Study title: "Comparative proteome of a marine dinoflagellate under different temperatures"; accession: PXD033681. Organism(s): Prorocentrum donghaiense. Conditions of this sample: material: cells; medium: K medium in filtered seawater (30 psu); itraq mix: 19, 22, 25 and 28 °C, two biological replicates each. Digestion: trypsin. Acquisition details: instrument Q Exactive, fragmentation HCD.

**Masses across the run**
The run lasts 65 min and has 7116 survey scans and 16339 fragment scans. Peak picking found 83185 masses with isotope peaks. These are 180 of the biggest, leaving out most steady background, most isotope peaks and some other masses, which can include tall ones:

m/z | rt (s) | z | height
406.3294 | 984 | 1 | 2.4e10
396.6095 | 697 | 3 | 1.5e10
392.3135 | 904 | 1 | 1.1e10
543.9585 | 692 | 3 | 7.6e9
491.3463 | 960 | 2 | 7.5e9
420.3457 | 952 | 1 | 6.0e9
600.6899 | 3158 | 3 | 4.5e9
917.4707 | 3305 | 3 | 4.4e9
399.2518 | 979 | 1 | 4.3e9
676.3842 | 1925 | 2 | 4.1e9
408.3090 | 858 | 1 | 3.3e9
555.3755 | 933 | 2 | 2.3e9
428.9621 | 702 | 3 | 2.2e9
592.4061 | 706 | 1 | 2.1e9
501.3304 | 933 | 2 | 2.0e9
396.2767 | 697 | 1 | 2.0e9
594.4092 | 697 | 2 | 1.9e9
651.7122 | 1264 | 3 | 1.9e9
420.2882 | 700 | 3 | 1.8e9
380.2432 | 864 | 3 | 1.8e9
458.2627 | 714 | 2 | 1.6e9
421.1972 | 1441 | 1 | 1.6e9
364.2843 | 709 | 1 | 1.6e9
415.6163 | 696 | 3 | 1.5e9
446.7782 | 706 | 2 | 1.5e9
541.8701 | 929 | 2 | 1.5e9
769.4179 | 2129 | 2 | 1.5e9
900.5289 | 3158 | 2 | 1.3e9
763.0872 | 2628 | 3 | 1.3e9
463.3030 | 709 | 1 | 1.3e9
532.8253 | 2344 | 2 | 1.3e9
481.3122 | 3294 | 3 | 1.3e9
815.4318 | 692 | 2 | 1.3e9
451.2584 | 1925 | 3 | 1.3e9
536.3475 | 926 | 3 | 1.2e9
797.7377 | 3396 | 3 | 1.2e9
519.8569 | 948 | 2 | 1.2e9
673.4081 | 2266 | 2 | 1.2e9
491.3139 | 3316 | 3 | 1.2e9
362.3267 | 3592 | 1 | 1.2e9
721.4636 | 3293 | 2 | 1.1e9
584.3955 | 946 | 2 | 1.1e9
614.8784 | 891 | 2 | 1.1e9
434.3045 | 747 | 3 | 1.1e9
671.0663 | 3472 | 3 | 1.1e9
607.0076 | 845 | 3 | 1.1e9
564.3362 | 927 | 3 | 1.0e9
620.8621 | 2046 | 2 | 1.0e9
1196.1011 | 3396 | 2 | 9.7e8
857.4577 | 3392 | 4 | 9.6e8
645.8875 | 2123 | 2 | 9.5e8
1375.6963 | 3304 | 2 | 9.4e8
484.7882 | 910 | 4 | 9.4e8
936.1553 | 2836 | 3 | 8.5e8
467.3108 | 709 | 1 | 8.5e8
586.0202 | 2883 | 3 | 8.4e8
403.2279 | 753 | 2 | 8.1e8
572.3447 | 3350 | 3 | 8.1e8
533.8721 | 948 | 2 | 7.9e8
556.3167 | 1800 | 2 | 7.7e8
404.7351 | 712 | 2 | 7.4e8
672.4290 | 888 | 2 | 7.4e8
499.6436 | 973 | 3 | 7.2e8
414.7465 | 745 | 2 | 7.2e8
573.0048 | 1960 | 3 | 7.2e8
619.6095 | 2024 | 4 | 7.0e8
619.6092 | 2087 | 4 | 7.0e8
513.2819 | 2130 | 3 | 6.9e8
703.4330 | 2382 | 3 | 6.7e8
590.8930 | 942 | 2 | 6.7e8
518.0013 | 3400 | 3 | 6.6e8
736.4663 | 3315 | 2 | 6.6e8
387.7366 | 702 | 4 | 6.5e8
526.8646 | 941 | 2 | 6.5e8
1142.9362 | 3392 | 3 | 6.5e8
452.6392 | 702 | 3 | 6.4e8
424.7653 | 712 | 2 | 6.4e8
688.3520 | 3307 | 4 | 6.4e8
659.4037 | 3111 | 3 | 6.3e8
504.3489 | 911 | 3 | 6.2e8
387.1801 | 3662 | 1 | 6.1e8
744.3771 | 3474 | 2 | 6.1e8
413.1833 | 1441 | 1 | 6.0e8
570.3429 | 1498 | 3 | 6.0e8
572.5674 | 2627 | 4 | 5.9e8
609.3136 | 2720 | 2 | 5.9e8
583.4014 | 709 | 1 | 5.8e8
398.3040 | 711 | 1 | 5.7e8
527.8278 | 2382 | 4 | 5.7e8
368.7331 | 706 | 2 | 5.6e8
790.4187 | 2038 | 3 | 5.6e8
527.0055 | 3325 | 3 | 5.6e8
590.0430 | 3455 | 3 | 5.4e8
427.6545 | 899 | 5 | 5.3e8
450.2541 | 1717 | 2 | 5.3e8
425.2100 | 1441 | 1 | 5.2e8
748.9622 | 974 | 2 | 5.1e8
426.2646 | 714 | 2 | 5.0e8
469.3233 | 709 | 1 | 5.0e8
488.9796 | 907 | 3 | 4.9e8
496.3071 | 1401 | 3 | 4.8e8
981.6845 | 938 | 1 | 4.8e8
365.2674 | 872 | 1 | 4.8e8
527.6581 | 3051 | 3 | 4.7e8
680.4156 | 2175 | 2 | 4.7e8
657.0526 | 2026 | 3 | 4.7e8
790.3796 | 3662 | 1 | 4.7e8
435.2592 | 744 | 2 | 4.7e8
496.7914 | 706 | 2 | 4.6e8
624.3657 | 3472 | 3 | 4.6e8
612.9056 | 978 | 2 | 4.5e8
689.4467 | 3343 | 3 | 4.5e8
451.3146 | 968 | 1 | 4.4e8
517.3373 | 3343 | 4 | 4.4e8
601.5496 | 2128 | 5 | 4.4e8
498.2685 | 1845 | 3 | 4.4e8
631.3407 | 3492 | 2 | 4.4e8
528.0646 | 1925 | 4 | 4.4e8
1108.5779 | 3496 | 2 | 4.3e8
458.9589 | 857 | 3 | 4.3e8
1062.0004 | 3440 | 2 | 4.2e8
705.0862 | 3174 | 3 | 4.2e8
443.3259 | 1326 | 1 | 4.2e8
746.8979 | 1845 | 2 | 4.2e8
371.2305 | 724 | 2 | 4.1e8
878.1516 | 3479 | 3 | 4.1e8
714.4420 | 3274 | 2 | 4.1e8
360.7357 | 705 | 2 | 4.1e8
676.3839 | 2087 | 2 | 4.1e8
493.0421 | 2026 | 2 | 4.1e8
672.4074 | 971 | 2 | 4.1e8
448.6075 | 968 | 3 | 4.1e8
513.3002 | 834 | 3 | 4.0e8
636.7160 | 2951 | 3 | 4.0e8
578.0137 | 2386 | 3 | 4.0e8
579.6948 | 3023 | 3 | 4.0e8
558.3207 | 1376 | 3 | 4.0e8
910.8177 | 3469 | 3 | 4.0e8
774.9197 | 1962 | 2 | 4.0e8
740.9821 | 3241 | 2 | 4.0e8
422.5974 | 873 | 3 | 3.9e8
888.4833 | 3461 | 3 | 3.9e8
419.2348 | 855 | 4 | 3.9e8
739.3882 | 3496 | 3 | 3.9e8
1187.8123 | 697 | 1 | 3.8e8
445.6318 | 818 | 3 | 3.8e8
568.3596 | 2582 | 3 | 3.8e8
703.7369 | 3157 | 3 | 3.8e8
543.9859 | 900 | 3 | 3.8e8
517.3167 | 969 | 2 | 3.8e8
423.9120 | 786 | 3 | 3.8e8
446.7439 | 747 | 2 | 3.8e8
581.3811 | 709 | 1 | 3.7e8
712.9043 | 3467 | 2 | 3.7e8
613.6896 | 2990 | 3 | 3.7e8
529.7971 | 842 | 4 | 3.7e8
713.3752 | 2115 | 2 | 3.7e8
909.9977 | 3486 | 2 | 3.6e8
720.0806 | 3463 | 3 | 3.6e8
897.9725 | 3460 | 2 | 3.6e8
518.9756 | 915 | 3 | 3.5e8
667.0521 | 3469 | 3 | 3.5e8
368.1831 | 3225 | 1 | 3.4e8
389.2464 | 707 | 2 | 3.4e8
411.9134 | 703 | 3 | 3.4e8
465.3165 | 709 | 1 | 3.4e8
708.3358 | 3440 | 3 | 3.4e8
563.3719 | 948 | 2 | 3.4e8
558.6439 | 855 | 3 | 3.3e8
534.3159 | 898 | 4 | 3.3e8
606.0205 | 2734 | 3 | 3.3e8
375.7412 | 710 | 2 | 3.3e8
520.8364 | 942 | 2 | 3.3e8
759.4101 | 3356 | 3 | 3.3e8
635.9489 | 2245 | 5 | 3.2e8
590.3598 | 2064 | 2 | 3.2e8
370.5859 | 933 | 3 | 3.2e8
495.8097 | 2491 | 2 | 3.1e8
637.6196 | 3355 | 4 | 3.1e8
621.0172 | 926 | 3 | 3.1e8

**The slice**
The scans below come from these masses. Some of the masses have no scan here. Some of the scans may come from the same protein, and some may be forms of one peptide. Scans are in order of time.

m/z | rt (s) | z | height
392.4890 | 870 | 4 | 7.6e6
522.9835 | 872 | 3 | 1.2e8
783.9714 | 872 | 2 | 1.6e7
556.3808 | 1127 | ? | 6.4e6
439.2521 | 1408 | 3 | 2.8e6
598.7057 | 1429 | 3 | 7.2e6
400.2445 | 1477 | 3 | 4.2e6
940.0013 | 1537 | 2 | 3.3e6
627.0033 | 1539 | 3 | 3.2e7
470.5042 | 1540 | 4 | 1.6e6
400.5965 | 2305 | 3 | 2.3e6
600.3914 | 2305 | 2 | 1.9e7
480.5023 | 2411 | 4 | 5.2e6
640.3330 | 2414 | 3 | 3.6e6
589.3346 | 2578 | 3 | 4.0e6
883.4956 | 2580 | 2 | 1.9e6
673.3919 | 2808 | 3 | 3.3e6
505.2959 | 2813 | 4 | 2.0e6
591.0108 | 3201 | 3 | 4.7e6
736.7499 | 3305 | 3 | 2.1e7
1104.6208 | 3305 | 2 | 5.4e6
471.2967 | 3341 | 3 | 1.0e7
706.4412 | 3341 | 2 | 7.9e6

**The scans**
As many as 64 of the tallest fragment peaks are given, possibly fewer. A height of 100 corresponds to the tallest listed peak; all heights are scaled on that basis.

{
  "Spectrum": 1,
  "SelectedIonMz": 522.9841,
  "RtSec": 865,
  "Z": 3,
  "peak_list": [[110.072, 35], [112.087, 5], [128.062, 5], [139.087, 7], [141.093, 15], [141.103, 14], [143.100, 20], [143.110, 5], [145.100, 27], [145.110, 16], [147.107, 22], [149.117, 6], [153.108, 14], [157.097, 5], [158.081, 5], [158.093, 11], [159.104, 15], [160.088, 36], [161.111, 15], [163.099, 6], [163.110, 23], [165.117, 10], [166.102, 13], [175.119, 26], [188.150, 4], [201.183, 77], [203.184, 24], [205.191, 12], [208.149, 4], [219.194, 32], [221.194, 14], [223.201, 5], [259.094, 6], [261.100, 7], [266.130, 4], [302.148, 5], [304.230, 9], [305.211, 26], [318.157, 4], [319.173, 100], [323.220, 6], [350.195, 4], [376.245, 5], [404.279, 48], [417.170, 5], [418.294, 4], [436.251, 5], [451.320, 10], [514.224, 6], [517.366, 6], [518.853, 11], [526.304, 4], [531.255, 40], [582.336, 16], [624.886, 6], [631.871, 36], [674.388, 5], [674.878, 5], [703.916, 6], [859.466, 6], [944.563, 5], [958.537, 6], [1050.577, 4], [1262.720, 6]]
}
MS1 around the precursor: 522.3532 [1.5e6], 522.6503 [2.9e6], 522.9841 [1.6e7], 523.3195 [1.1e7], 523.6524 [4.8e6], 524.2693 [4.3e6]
Peaks accounted for: {"y1 +R": 175.119, "y3 +SG": 319.173, "y3++": 160.088, "y5 +PD": 531.255, "y5++": 266.130, "y7 +SK(+304.21)": 1050.577, "y8++ +L": 582.336, "b1 +(+304.21)-V": 404.279, "b2 +L": 517.366, "b4++ +SK(+304.21)": 518.853, "b6++ +PD": 624.886, "y1-NH3": 158.093, "y3-NH3": 302.148, "y4-NH3": 417.170, "y5-NH3": 514.224, "imm R-NH3": 112.087, "tag ion": 305.211}
Possible peptides:
* (+304.21)-VLSK(+304.21)PDSGR (confidence 0.95)
Protein: Prohibitin (PCOR1329_LOCUS77453, A0ABN9XNS0, Prorocentrum cordatum)

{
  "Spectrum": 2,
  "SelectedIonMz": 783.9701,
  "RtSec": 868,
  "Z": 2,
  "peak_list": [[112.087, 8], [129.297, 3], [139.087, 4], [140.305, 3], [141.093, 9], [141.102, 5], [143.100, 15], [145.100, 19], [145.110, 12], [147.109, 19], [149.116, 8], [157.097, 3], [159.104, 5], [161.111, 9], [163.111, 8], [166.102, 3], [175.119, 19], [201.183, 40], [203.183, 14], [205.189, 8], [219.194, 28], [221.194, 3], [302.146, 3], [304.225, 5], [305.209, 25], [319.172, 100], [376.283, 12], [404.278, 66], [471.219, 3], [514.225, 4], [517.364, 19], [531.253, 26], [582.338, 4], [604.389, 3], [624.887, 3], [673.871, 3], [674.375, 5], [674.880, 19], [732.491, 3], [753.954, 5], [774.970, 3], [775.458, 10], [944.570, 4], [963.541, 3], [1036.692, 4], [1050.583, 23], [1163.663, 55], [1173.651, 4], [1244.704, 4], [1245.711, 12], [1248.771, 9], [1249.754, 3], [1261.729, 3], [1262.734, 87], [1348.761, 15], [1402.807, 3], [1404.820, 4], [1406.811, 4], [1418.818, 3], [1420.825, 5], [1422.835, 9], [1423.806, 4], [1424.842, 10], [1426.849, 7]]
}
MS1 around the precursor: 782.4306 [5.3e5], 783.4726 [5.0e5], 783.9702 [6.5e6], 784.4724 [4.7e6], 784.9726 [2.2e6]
The same neutral mass as scan 1, in a different charge state and at about the same time. Recurring here: scan 1's b1, b2, b6++, y1, y3, y5, y7 and y8++.
Peaks accounted for: {"y1 +R": 175.119, "y3 +SG": 319.172, "y5 +PD": 531.253, "y6 +K(+304.21)": 963.541, "y7 +S": 1050.583, "y8 +L": 1163.663, "y8++": 582.338, "b1 +(+304.21)-V": 404.278, "b2 +L": 517.364, "b3 +S": 604.389, "b4 +K(+304.21)": 1036.692, "b6 +PD": 1248.771, "b6++": 624.887, "y3-NH3": 302.146, "y5-NH3": 514.225, "a1": 376.283, "p-H2O++": 774.970, "p-NH3++": 775.458, "imm R-NH3": 112.087, "tag ion": 305.209}
Possible peptides:
* (+304.21)-VLSK(+304.21)PDSGR (confidence 0.98)
Protein: Prohibitin (PCOR1329_LOCUS77453, A0ABN9XNS0, Prorocentrum cordatum)

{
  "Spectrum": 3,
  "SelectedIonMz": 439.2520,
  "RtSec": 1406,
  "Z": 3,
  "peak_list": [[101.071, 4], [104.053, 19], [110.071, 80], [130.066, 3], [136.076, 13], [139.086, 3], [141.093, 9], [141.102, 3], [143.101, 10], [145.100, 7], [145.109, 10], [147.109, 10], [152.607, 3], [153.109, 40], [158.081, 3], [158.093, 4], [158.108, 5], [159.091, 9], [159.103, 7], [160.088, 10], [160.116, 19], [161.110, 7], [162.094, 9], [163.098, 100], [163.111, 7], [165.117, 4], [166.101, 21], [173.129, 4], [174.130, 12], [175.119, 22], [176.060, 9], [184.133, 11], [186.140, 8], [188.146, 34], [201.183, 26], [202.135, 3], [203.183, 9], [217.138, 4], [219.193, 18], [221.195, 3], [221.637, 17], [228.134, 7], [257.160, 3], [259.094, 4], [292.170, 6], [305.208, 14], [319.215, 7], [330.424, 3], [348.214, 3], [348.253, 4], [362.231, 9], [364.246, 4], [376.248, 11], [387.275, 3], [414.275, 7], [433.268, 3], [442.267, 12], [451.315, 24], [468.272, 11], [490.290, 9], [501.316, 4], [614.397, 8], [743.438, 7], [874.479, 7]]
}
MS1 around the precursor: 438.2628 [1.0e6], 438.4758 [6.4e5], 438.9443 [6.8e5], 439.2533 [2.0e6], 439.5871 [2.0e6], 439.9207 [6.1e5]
Peaks accounted for: {"y1 +R": 175.119, "y3 +IV": 387.275, "y4 +N": 501.316, "y5 +L": 614.397, "y6 +E": 743.438, "y7 +M": 874.479, "b1 +(+304.21)-H": 442.267, "b1++": 221.637, "y1-NH3": 158.093, "y2-NH3": 257.160, "a1": 414.275, "imm M": 104.053, "imm H": 110.071}
Possible peptides:
* (+304.21)-HMELNIVR (confidence 0.90)
Protein: Vacuolar protein sorting-associated protein 26 (PCOR1329_LOCUS9433, A0ABN9Q743, Prorocentrum cordatum)

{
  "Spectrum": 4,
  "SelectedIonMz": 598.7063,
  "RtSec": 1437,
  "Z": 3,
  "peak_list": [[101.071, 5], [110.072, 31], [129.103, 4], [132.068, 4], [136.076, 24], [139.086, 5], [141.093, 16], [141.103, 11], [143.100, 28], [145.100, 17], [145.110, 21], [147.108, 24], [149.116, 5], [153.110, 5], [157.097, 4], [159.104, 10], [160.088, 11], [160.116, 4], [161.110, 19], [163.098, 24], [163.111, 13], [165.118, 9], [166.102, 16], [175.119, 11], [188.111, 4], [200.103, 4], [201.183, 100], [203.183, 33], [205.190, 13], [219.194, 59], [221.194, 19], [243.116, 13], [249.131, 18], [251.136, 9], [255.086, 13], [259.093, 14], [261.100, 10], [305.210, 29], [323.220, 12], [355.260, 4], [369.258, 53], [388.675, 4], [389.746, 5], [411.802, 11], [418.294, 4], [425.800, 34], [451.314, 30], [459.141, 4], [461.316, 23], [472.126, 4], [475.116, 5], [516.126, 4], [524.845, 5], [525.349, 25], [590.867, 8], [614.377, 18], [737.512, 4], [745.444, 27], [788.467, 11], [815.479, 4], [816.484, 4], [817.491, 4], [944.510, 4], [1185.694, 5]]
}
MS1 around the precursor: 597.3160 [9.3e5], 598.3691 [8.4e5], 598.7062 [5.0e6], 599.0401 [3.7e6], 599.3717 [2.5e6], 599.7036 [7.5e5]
Peaks accounted for: {"y1 +K(+304.21)": 451.314, "y2 +Y": 614.377, "y5 +AQM": 944.510, "b1 +(+304.21)-K(+304.21)": 737.512, "b1++": 369.258, "b2++ +L": 425.800, "b3++ +A": 461.316, "b4++ +Q": 525.349, "b5++ +M": 590.867, "imm Q": 101.071, "imm Y": 136.076, "tag ion": 305.210}
Possible peptides:
* (+304.21)-K(+304.21)LAQMYK(+304.21) (confidence 0.98)
Protein: 40S ribosomal protein S24 (PCOR1329_LOCUS54026, A0ABN9V2P3, Prorocentrum cordatum)

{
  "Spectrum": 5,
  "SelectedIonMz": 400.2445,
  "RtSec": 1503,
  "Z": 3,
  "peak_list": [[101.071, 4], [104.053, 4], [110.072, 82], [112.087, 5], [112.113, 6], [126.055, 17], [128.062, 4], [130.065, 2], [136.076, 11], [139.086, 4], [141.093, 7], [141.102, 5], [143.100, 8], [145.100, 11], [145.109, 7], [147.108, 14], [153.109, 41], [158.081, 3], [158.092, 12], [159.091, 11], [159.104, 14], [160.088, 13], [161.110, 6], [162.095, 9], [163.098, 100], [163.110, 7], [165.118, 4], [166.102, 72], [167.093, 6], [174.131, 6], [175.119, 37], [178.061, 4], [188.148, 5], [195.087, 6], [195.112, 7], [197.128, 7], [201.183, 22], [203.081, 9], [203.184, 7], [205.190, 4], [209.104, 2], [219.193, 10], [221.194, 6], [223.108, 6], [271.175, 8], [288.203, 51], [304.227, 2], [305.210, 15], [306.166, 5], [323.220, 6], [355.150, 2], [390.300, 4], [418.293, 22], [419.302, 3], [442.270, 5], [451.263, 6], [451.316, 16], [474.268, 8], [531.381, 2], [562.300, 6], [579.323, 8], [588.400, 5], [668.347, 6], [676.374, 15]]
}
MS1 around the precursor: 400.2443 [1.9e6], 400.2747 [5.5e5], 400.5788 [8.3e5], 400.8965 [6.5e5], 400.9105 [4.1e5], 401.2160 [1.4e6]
Peaks accounted for: {"y1 +R": 175.119, "y2 +L": 288.203, "y4 +AD": 474.268, "y5++ +H": 306.166, "y6 +G": 668.347, "b1 +(+304.21)-L": 418.293, "b2 +L": 531.381, "b3 +G": 588.400, "y1-NH3": 158.092, "y2-NH3": 271.175, "a1": 390.300, "imm H": 110.072, "imm R-NH3": 112.087}
Possible peptides:
* (+304.21)-LLGHADLR (confidence 0.85)
Protein: Peptidase M1 leukotriene A4 hydrolase/aminopeptidase C-terminal domain-containing protein (PCOR1329_LOCUS33243, A0ABN9SWF6, Prorocentrum cordatum)

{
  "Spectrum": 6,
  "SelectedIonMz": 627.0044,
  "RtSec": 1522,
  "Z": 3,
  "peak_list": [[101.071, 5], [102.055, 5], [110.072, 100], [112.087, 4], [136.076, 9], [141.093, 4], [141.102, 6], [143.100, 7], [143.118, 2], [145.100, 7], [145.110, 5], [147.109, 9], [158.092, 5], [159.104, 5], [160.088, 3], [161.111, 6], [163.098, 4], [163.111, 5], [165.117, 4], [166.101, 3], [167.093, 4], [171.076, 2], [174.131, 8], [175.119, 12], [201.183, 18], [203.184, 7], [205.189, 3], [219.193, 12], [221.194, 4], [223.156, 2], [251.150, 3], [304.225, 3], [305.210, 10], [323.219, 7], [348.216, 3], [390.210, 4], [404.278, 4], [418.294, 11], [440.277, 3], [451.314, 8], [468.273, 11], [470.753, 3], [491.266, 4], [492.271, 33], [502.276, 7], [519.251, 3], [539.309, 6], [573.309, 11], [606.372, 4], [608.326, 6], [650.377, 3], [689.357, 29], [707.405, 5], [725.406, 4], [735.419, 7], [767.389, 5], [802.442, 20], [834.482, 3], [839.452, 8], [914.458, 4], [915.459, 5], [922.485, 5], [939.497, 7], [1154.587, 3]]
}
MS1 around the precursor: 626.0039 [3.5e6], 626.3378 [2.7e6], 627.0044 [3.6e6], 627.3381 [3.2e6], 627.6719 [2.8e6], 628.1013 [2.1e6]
Peaks accounted for: {"y1 +R": 175.119, "y3 +QS": 390.210, "y4 +E": 519.251, "y6 +GI": 689.357, "y7 +L": 802.442, "y8 +H": 939.497, "y10 +NT": 1154.587, "b1 +(+304.21)-Y": 468.273, "b2 +A": 539.309, "b4 +SV": 725.406, "b5 +N": 839.452, "y1-NH3": 158.092, "b3-H2O": 608.326, "b4-H2O": 707.405, "b6-H2O": 922.485, "a1": 440.277, "HL-CO internal": 223.156, "HL internal": 251.150, "imm Q": 101.071, "imm E": 102.055, "imm H": 110.072, "imm R-NH3": 112.087, "imm Y": 136.076, "tag ion": 305.210}
Possible peptides:
* (+304.21)-YASVNTHLGIEQSR (confidence 0.99)
Protein: Casein kinase I (PCOR1329_LOCUS20076, A0ABN9RI83, Prorocentrum cordatum)

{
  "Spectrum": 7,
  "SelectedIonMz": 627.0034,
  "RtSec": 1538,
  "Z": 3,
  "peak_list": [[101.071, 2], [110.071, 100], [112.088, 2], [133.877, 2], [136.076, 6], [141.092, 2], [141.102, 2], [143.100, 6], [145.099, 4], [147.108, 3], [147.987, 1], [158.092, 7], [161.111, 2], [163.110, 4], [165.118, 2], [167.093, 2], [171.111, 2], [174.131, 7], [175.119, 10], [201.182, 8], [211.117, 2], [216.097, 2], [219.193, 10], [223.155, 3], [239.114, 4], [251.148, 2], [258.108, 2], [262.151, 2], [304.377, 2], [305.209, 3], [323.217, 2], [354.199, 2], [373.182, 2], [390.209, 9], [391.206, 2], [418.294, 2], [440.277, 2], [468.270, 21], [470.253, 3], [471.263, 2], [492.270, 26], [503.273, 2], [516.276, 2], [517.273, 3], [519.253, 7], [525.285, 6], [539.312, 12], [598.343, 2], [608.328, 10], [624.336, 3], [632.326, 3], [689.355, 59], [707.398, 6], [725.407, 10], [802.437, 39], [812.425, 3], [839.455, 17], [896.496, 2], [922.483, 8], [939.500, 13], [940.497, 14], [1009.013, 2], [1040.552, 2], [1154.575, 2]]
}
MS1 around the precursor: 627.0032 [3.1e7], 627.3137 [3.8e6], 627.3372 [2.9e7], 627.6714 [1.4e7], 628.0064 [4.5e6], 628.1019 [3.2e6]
The same precursor as scan 6 and at about the same time. Recurring here: scan 6's b5, y1, y3, y4, y6, y7, y8 and y10.
Peaks accounted for: {"y1 +R": 175.119, "y2 +S": 262.151, "y3 +Q": 390.209, "y4 +E": 519.253, "y6 +GI": 689.355, "y7 +L": 802.437, "y8 +H": 939.500, "y8++": 470.253, "y9 +T": 1040.552, "y10 +N": 1154.575, "b1 +(+304.21)-Y": 468.270, "b2 +A": 539.312, "b4 +SV": 725.407, "b5 +N": 839.455, "b6 +T": 940.497, "b9++ +HLG": 624.336, "y1-NH3": 158.092, "y3-NH3": 373.182, "b3-H2O": 608.328, "b4-H2O": 707.398, "b6-H2O": 922.483, "a1": 440.277, "a3": 598.343, "LG internal": 171.111, "TH-CO internal": 211.117, "NT internal": 216.097, "HL-CO internal": 223.155, "TH internal": 239.114, "HL internal": 251.148, "EQ internal": 258.108, "imm Q": 101.071, "imm H": 110.071, "imm R-NH3": 112.088, "imm Y": 136.076, "tag ion": 305.209}
Possible peptides:
* (+304.21)-YASVNTHLGIEQSR (confidence 0.99)
Protein: Casein kinase I (PCOR1329_LOCUS20076, A0ABN9RI83, Prorocentrum cordatum)

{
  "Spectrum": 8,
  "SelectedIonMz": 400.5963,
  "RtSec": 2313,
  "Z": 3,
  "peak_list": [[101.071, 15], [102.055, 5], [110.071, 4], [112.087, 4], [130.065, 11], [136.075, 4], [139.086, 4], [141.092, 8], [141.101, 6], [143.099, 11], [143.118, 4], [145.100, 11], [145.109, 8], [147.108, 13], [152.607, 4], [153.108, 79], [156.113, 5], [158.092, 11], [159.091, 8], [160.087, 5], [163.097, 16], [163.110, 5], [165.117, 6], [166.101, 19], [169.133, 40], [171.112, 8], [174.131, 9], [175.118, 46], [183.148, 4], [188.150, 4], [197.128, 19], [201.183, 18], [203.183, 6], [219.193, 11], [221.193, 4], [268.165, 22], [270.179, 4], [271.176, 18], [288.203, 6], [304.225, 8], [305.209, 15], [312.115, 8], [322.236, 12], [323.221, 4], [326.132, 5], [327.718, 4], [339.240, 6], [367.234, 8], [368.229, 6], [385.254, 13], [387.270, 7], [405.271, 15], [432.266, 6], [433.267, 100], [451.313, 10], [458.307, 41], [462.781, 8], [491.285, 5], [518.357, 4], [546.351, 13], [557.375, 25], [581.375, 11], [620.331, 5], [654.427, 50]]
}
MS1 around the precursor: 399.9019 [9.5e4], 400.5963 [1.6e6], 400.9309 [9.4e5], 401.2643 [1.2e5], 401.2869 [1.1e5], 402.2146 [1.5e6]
Peaks accounted for: {"y1 +R": 175.118, "y2 +L": 288.203, "y3 +V": 387.270, "y4 +A": 458.307, "y5 +V": 557.375, "y6 +P": 654.427, "y6++": 327.718, "b1 +(+304.21)-Q": 433.267, "b2 +L": 546.351, "y1-NH3": 158.092, "y2-NH3": 271.176, "a1": 405.271, "a2": 518.357, "PVA internal": 268.165, "VAV internal": 270.179, "PVAV internal": 367.234, "imm Q": 101.071, "imm R-NH3": 112.087}
Possible peptides:
* (+304.21)-QLPVAVLR (confidence 0.99)
Protein: Uncharacterized protein (PCOR1329_LOCUS85618, A0ABN9YIS1, Prorocentrum cordatum)

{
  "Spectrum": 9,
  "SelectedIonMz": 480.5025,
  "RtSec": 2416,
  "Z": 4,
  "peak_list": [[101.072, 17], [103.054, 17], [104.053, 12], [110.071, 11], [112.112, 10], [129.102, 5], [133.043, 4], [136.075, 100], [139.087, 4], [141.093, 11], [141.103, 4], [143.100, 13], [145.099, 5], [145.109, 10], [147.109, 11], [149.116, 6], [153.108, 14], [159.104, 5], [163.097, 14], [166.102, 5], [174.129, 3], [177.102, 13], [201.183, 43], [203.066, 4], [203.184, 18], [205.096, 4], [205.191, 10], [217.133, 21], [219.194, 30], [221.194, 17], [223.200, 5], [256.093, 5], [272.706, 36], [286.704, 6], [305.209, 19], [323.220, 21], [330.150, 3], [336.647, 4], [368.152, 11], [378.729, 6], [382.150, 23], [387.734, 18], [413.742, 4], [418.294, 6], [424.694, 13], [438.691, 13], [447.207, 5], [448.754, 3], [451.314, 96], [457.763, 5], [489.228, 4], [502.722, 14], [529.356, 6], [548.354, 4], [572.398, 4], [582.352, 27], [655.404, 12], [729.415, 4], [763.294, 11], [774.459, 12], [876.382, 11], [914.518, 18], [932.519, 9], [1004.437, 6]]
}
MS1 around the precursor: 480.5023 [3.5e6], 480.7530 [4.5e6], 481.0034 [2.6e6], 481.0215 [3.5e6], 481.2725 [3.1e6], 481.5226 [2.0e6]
Peaks accounted for: {"y1 +K(+304.21)": 451.314, "y3 +GF": 655.404, "b4": 489.228, "b6 +NC(+57.02)": 763.294, "b6++": 382.150, "b7 +I": 876.382, "b7++": 438.691, "b8 +Q": 1004.437, "b8++": 502.722, "imm Q": 101.072, "imm H": 110.071, "imm C(cam)": 133.043}
Possible peptides:
* VHDHNC(+57.02)IQLFGFK(+304.21) (confidence 0.99)
Protein: 40S ribosomal protein S24 (PCOR1329_LOCUS54026, A0ABN9V2P3, Prorocentrum cordatum)

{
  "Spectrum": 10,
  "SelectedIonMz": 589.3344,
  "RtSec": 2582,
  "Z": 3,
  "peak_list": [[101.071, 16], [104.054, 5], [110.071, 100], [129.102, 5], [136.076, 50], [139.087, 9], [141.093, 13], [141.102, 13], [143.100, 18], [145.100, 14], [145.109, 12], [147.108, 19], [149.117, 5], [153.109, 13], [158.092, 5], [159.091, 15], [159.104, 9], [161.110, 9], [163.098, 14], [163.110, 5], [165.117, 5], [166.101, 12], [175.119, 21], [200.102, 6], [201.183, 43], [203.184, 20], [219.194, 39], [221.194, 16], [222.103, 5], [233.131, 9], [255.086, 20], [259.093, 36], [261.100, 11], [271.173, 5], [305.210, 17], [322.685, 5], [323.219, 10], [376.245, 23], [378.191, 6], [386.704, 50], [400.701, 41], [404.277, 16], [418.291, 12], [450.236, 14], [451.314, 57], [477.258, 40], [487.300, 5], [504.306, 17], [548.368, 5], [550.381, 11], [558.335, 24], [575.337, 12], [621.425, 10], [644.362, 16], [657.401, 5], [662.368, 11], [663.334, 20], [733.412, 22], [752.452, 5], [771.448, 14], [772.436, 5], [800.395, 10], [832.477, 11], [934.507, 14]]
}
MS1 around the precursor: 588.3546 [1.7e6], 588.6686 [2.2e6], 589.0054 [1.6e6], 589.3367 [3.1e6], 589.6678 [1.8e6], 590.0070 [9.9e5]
Peaks accounted for: {"y1 +R": 175.119, "y4 +QLA": 487.300, "y5 +A": 558.335, "y6 +V": 657.401, "y7 +N": 771.448, "y8 +Y": 934.507, "b1 +(+304.21)-A": 376.245, "b2 +Q": 504.306, "b3 +A": 575.337, "b4 +S": 662.368, "b5 +A": 733.412, "b6 +V": 832.477, "y1-NH3": 158.092, "b4-H2O": 644.362, "imm Q": 101.071, "imm Y": 136.076, "tag ion": 305.210}
Possible peptides:
* (+304.21)-AQASAVYNVAQLAR (confidence 0.99)
Protein: CBS domain-containing protein (PCOR1329_LOCUS65807, A0ABN9WBI3, Prorocentrum cordatum)

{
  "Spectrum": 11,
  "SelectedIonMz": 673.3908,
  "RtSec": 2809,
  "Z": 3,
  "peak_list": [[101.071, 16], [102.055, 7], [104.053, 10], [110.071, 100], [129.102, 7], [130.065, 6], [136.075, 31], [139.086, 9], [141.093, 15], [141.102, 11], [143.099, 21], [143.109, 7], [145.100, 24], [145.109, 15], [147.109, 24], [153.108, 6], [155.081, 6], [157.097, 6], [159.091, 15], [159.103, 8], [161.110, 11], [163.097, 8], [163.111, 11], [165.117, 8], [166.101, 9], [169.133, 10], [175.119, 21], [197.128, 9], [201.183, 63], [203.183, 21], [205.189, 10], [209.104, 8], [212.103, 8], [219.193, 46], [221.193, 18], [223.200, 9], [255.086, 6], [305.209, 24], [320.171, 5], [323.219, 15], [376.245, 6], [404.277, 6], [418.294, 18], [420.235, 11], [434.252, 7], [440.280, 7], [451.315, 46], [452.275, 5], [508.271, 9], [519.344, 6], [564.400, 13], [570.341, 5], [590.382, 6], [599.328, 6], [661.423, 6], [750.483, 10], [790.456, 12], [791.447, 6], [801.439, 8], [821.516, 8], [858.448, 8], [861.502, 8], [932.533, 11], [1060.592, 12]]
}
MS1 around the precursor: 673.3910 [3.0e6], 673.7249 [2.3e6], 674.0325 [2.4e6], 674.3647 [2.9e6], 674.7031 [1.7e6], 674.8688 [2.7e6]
Peaks accounted for: {"y1 +K(+304.21)": 451.315, "y2 +L": 564.400, "y3 +W": 750.483, "y4 +A": 821.516, "b1 +(+304.21)-L": 418.294, "b2 +T": 519.344, "b3 +A": 590.382, "b4 +A": 661.423, "b5 +E": 790.456, "b6 +A": 861.502, "b7 +A": 932.533, "b8 +Q": 1060.592, "b9++ +H": 599.328, "imm Q": 101.071, "imm E": 102.055, "imm H": 110.071, "imm W": 159.091, "tag ion": 305.209}
Possible peptides:
* (+304.21)-LTAAEAAQHAWLK(+304.21) (confidence 0.99)
Protein: Non-specific serine/threonine protein kinase (PCOR1329_LOCUS79831, A0ABN9XU00, Prorocentrum cordatum)

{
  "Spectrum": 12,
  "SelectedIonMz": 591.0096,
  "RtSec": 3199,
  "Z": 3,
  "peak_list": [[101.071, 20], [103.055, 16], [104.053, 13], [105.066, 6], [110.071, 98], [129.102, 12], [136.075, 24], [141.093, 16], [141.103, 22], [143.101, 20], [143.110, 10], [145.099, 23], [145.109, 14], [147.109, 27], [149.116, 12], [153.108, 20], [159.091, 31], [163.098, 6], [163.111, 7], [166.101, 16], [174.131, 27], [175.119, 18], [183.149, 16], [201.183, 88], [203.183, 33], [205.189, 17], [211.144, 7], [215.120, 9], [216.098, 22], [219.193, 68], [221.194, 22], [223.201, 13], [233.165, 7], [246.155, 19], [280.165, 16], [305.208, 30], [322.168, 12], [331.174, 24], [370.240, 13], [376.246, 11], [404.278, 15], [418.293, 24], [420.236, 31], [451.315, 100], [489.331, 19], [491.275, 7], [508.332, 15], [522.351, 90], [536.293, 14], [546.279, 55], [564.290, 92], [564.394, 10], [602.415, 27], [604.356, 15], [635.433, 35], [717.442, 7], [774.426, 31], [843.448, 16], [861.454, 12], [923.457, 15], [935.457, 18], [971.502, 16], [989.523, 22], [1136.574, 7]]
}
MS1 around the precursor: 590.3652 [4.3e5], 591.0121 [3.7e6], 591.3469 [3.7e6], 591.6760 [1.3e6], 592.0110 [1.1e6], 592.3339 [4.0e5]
Peaks accounted for: {"y1 +K(+304.21)": 451.315, "y2 +A": 522.351, "y3 +L": 635.433, "b1 +(+304.21)-D": 420.236, "b3 +GS": 564.290, "b5 +PL": 774.426, "b6 +S": 861.454, "b7 +Q": 989.523, "b8 +F": 1136.574, "b3-H2O": 546.279, "b6-H2O": 843.448, "b7-H2O": 971.502, "a3": 536.293, "imm Q": 101.071, "tag ion": 305.208}
Possible peptides:
* (+304.21)-DGSPLSQFLAK(+304.21) (confidence 0.99)
Protein: Ubiquitin carboxyl-terminal hydrolase (PCOR1329_LOCUS54252, A0ABN9V417, Prorocentrum cordatum)

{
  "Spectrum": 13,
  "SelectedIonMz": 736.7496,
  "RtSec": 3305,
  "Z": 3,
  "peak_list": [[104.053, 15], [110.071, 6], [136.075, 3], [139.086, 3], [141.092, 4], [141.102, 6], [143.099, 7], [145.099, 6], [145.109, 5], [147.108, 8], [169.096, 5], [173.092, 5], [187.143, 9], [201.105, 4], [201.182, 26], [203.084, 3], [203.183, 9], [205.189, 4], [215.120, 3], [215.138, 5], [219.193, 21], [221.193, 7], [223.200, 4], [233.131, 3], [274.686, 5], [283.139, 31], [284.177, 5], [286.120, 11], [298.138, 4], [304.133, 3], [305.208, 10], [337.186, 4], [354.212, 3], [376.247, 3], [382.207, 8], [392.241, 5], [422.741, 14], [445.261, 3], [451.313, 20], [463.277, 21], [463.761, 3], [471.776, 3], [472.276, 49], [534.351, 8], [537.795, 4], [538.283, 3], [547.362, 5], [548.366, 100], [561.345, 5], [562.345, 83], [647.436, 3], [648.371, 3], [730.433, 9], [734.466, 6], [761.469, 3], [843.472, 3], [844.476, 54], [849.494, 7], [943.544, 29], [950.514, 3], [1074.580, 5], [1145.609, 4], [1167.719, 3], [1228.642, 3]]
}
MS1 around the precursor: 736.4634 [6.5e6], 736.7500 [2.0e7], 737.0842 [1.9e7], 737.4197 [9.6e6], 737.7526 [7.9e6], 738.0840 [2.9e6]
Peaks accounted for: {"y1 +K(+304.21)": 451.313, "y2 +P": 548.366, "y2++": 274.686, "y3 +V": 647.436, "y4 +S": 734.466, "y5 +D": 849.494, "b1 +(+304.21)-S": 392.241, "b2 +A": 463.277, "b3 +V": 562.345, "b5 +PA": 730.433, "b6 +N": 844.476, "b7 +V": 943.544, "b8 +M": 1074.580, "b9 +A": 1145.609, "b2-H2O": 445.261, "b10-H2O": 1228.642, "a3": 534.351, "PA-CO internal": 141.102, "PA internal": 169.096, "AT internal": 173.092, "TL-CO internal": 187.143, "MA internal": 203.084, "TL internal": 215.138, "PAN internal": 283.139, "VPAN internal": 382.207, "imm M": 104.053, "tag ion": 305.208}
Possible peptides:
* (+304.21)-SAVPANVMATLDSVPK(+304.21) (confidence 0.90)
Protein: Citrate synthase (PCOR1329_LOCUS66368, A0ABN9WDL0, Prorocentrum cordatum)

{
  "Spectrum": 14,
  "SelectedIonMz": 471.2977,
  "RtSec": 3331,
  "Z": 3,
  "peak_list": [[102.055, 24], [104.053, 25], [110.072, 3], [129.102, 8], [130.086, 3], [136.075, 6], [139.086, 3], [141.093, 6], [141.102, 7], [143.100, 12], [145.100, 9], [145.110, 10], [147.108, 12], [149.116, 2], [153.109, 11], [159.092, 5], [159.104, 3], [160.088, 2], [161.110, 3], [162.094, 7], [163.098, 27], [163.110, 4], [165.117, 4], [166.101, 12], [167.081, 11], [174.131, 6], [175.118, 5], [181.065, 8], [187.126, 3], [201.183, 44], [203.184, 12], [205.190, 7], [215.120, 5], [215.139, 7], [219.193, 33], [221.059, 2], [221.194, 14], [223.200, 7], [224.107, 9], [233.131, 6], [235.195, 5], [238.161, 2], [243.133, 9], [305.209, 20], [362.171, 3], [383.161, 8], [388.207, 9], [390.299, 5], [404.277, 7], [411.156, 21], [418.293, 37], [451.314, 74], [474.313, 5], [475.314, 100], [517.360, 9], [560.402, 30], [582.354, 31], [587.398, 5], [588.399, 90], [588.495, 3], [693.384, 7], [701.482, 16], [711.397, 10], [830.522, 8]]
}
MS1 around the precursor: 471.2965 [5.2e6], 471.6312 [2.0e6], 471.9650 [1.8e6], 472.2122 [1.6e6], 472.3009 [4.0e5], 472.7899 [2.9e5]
Peaks accounted for: {"y1 +K(+304.21)": 451.314, "y2 +M": 582.354, "y3 +E": 711.397, "b1 +(+304.21)-L": 418.293, "b2 +G": 475.314, "b3 +L": 588.399, "b4 +L": 701.482, "b5 +E": 830.522, "y3-H2O": 693.384, "a1": 390.299, "a3": 560.402, "LE-CO internal": 215.139, "LE internal": 243.133, "imm E": 102.055, "imm M": 104.053, "tag ion": 305.209}
Possible peptides:
* (+304.21)-LGLLEMK(+304.21) (confidence 0.99)
Protein: N-alpha-acetyltransferase 15, NatA auxiliary subunit (PCOR1329_LOCUS39965, A0ABN9TKL8, Prorocentrum cordatum)

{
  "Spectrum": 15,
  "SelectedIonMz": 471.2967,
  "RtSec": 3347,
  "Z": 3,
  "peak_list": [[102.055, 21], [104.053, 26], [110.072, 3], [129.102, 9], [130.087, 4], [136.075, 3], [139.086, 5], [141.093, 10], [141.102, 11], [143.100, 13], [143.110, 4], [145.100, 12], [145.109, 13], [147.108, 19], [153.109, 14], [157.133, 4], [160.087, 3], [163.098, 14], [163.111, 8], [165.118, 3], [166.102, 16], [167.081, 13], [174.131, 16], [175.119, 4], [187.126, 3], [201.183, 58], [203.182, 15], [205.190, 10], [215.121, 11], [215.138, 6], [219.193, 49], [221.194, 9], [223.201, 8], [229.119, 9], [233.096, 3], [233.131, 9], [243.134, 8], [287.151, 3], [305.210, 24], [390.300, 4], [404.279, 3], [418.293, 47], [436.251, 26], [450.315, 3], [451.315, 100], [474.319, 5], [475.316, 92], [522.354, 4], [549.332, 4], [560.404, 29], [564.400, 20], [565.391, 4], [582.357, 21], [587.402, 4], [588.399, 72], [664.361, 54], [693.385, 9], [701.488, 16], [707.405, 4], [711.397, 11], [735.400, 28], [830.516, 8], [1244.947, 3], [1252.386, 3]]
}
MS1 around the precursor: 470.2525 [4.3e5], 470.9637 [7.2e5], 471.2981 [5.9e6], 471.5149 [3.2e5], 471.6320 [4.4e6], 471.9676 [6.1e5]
Same precursor as scan 14 and at about the same time. Recurring here: that scan's b1, b2, b3, b4, b5, y1, y2 and y3.
Peaks accounted for: {"y1 +K(+304.21)": 451.315, "y2 +M": 582.357, "y3 +E": 711.397, "b1 +(+304.21)-L": 418.293, "b2 +G": 475.316, "b3 +L": 588.399, "b4 +L": 701.488, "b5 +E": 830.516, "y3-H2O": 693.385, "a1": 390.300, "a3": 560.404, "LE-CO internal": 215.138, "LE internal": 243.134, "imm E": 102.055, "imm M": 104.053, "tag ion": 305.210}
Possible peptides:
* (+304.21)-LGLLEMK(+304.21) (confidence 0.98)
Protein: N-alpha-acetyltransferase 15, NatA auxiliary subunit (PCOR1329_LOCUS39965, A0ABN9TKL8, Prorocentrum cordatum)

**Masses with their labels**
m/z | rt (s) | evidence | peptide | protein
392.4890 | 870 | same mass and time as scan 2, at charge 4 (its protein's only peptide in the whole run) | (+304.21)-VLSK(+304.21)PDSGR | Prohibitin (A0ABN9XNS0) (rests on one peptide)
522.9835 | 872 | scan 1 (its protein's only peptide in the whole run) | (+304.21)-VLSK(+304.21)PDSGR | Prohibitin (A0ABN9XNS0) (rests on one peptide)
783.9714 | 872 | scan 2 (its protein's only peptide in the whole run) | (+304.21)-VLSK(+304.21)PDSGR | Prohibitin (A0ABN9XNS0) (rests on one peptide)
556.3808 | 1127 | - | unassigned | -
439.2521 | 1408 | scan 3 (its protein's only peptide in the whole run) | (+304.21)-HMELNIVR | Vacuolar protein sorting-associated protein 26 (A0ABN9Q743) (rests on one peptide)
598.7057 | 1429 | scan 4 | (+304.21)-K(+304.21)LAQMYK(+304.21) | 40S ribosomal protein S24 (A0ABN9V2P3)
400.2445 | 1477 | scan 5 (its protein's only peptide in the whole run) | (+304.21)-LLGHADLR | Peptidase M1 leukotriene A4 hydrolase/aminopeptidase C-terminal domain-containing protein (A0ABN9SWF6) (rests on one peptide)
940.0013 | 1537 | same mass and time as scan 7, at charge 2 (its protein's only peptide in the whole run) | (+304.21)-YASVNTHLGIEQSR | Casein kinase I (A0ABN9RI83) (rests on one peptide)
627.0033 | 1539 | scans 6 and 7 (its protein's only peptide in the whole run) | (+304.21)-YASVNTHLGIEQSR | Casein kinase I (A0ABN9RI83) (rests on one peptide)
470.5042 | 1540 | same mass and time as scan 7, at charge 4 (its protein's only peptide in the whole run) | (+304.21)-YASVNTHLGIEQSR | Casein kinase I (A0ABN9RI83) (rests on one peptide)
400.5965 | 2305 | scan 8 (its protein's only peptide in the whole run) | (+304.21)-QLPVAVLR | Uncharacterized protein (A0ABN9YIS1) (rests on one peptide)
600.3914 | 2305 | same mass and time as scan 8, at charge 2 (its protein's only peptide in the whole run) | (+304.21)-QLPVAVLR | Uncharacterized protein (A0ABN9YIS1) (rests on one peptide)
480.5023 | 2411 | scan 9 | VHDHNC(+57.02)IQLFGFK(+304.21) | 40S ribosomal protein S24 (A0ABN9V2P3)
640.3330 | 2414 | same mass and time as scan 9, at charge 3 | VHDHNC(+57.02)IQLFGFK(+304.21) | 40S ribosomal protein S24 (A0ABN9V2P3)
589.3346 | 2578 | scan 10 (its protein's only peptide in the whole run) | (+304.21)-AQASAVYNVAQLAR | CBS domain-containing protein (A0ABN9WBI3) (rests on one peptide)
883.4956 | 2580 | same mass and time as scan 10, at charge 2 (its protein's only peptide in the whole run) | (+304.21)-AQASAVYNVAQLAR | CBS domain-containing protein (A0ABN9WBI3) (rests on one peptide)
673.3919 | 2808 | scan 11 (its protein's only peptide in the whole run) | (+304.21)-LTAAEAAQHAWLK(+304.21) | Non-specific serine/threonine protein kinase (A0ABN9XU00) (rests on one peptide)
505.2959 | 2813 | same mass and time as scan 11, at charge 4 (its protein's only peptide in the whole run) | (+304.21)-LTAAEAAQHAWLK(+304.21) | Non-specific serine/threonine protein kinase (A0ABN9XU00) (rests on one peptide)
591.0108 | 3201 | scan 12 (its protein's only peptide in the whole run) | (+304.21)-DGSPLSQFLAK(+304.21) | Ubiquitin carboxyl-terminal hydrolase (A0ABN9V417) (rests on one peptide)
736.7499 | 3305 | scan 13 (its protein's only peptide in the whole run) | (+304.21)-SAVPANVMATLDSVPK(+304.21) | Citrate synthase (A0ABN9WDL0) (rests on one peptide)
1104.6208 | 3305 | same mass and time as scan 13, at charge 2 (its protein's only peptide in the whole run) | (+304.21)-SAVPANVMATLDSVPK(+304.21) | Citrate synthase (A0ABN9WDL0) (rests on one peptide)
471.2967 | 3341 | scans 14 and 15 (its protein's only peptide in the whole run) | (+304.21)-LGLLEMK(+304.21) | N-alpha-acetyltransferase 15, NatA auxiliary subunit (A0ABN9TKL8) (rests on one peptide)
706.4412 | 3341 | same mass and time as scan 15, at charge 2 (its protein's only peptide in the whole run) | (+304.21)-LGLLEMK(+304.21) | N-alpha-acetyltransferase 15, NatA auxiliary subunit (A0ABN9TKL8) (rests on one peptide)

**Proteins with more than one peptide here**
- Scans 4 and 9: 2 peptides of 40S ribosomal protein S24 (PCOR1329_LOCUS54026, A0ABN9V2P3, Prorocentrum cordatum). These scans cover residues 42-61 of its 1340 residues.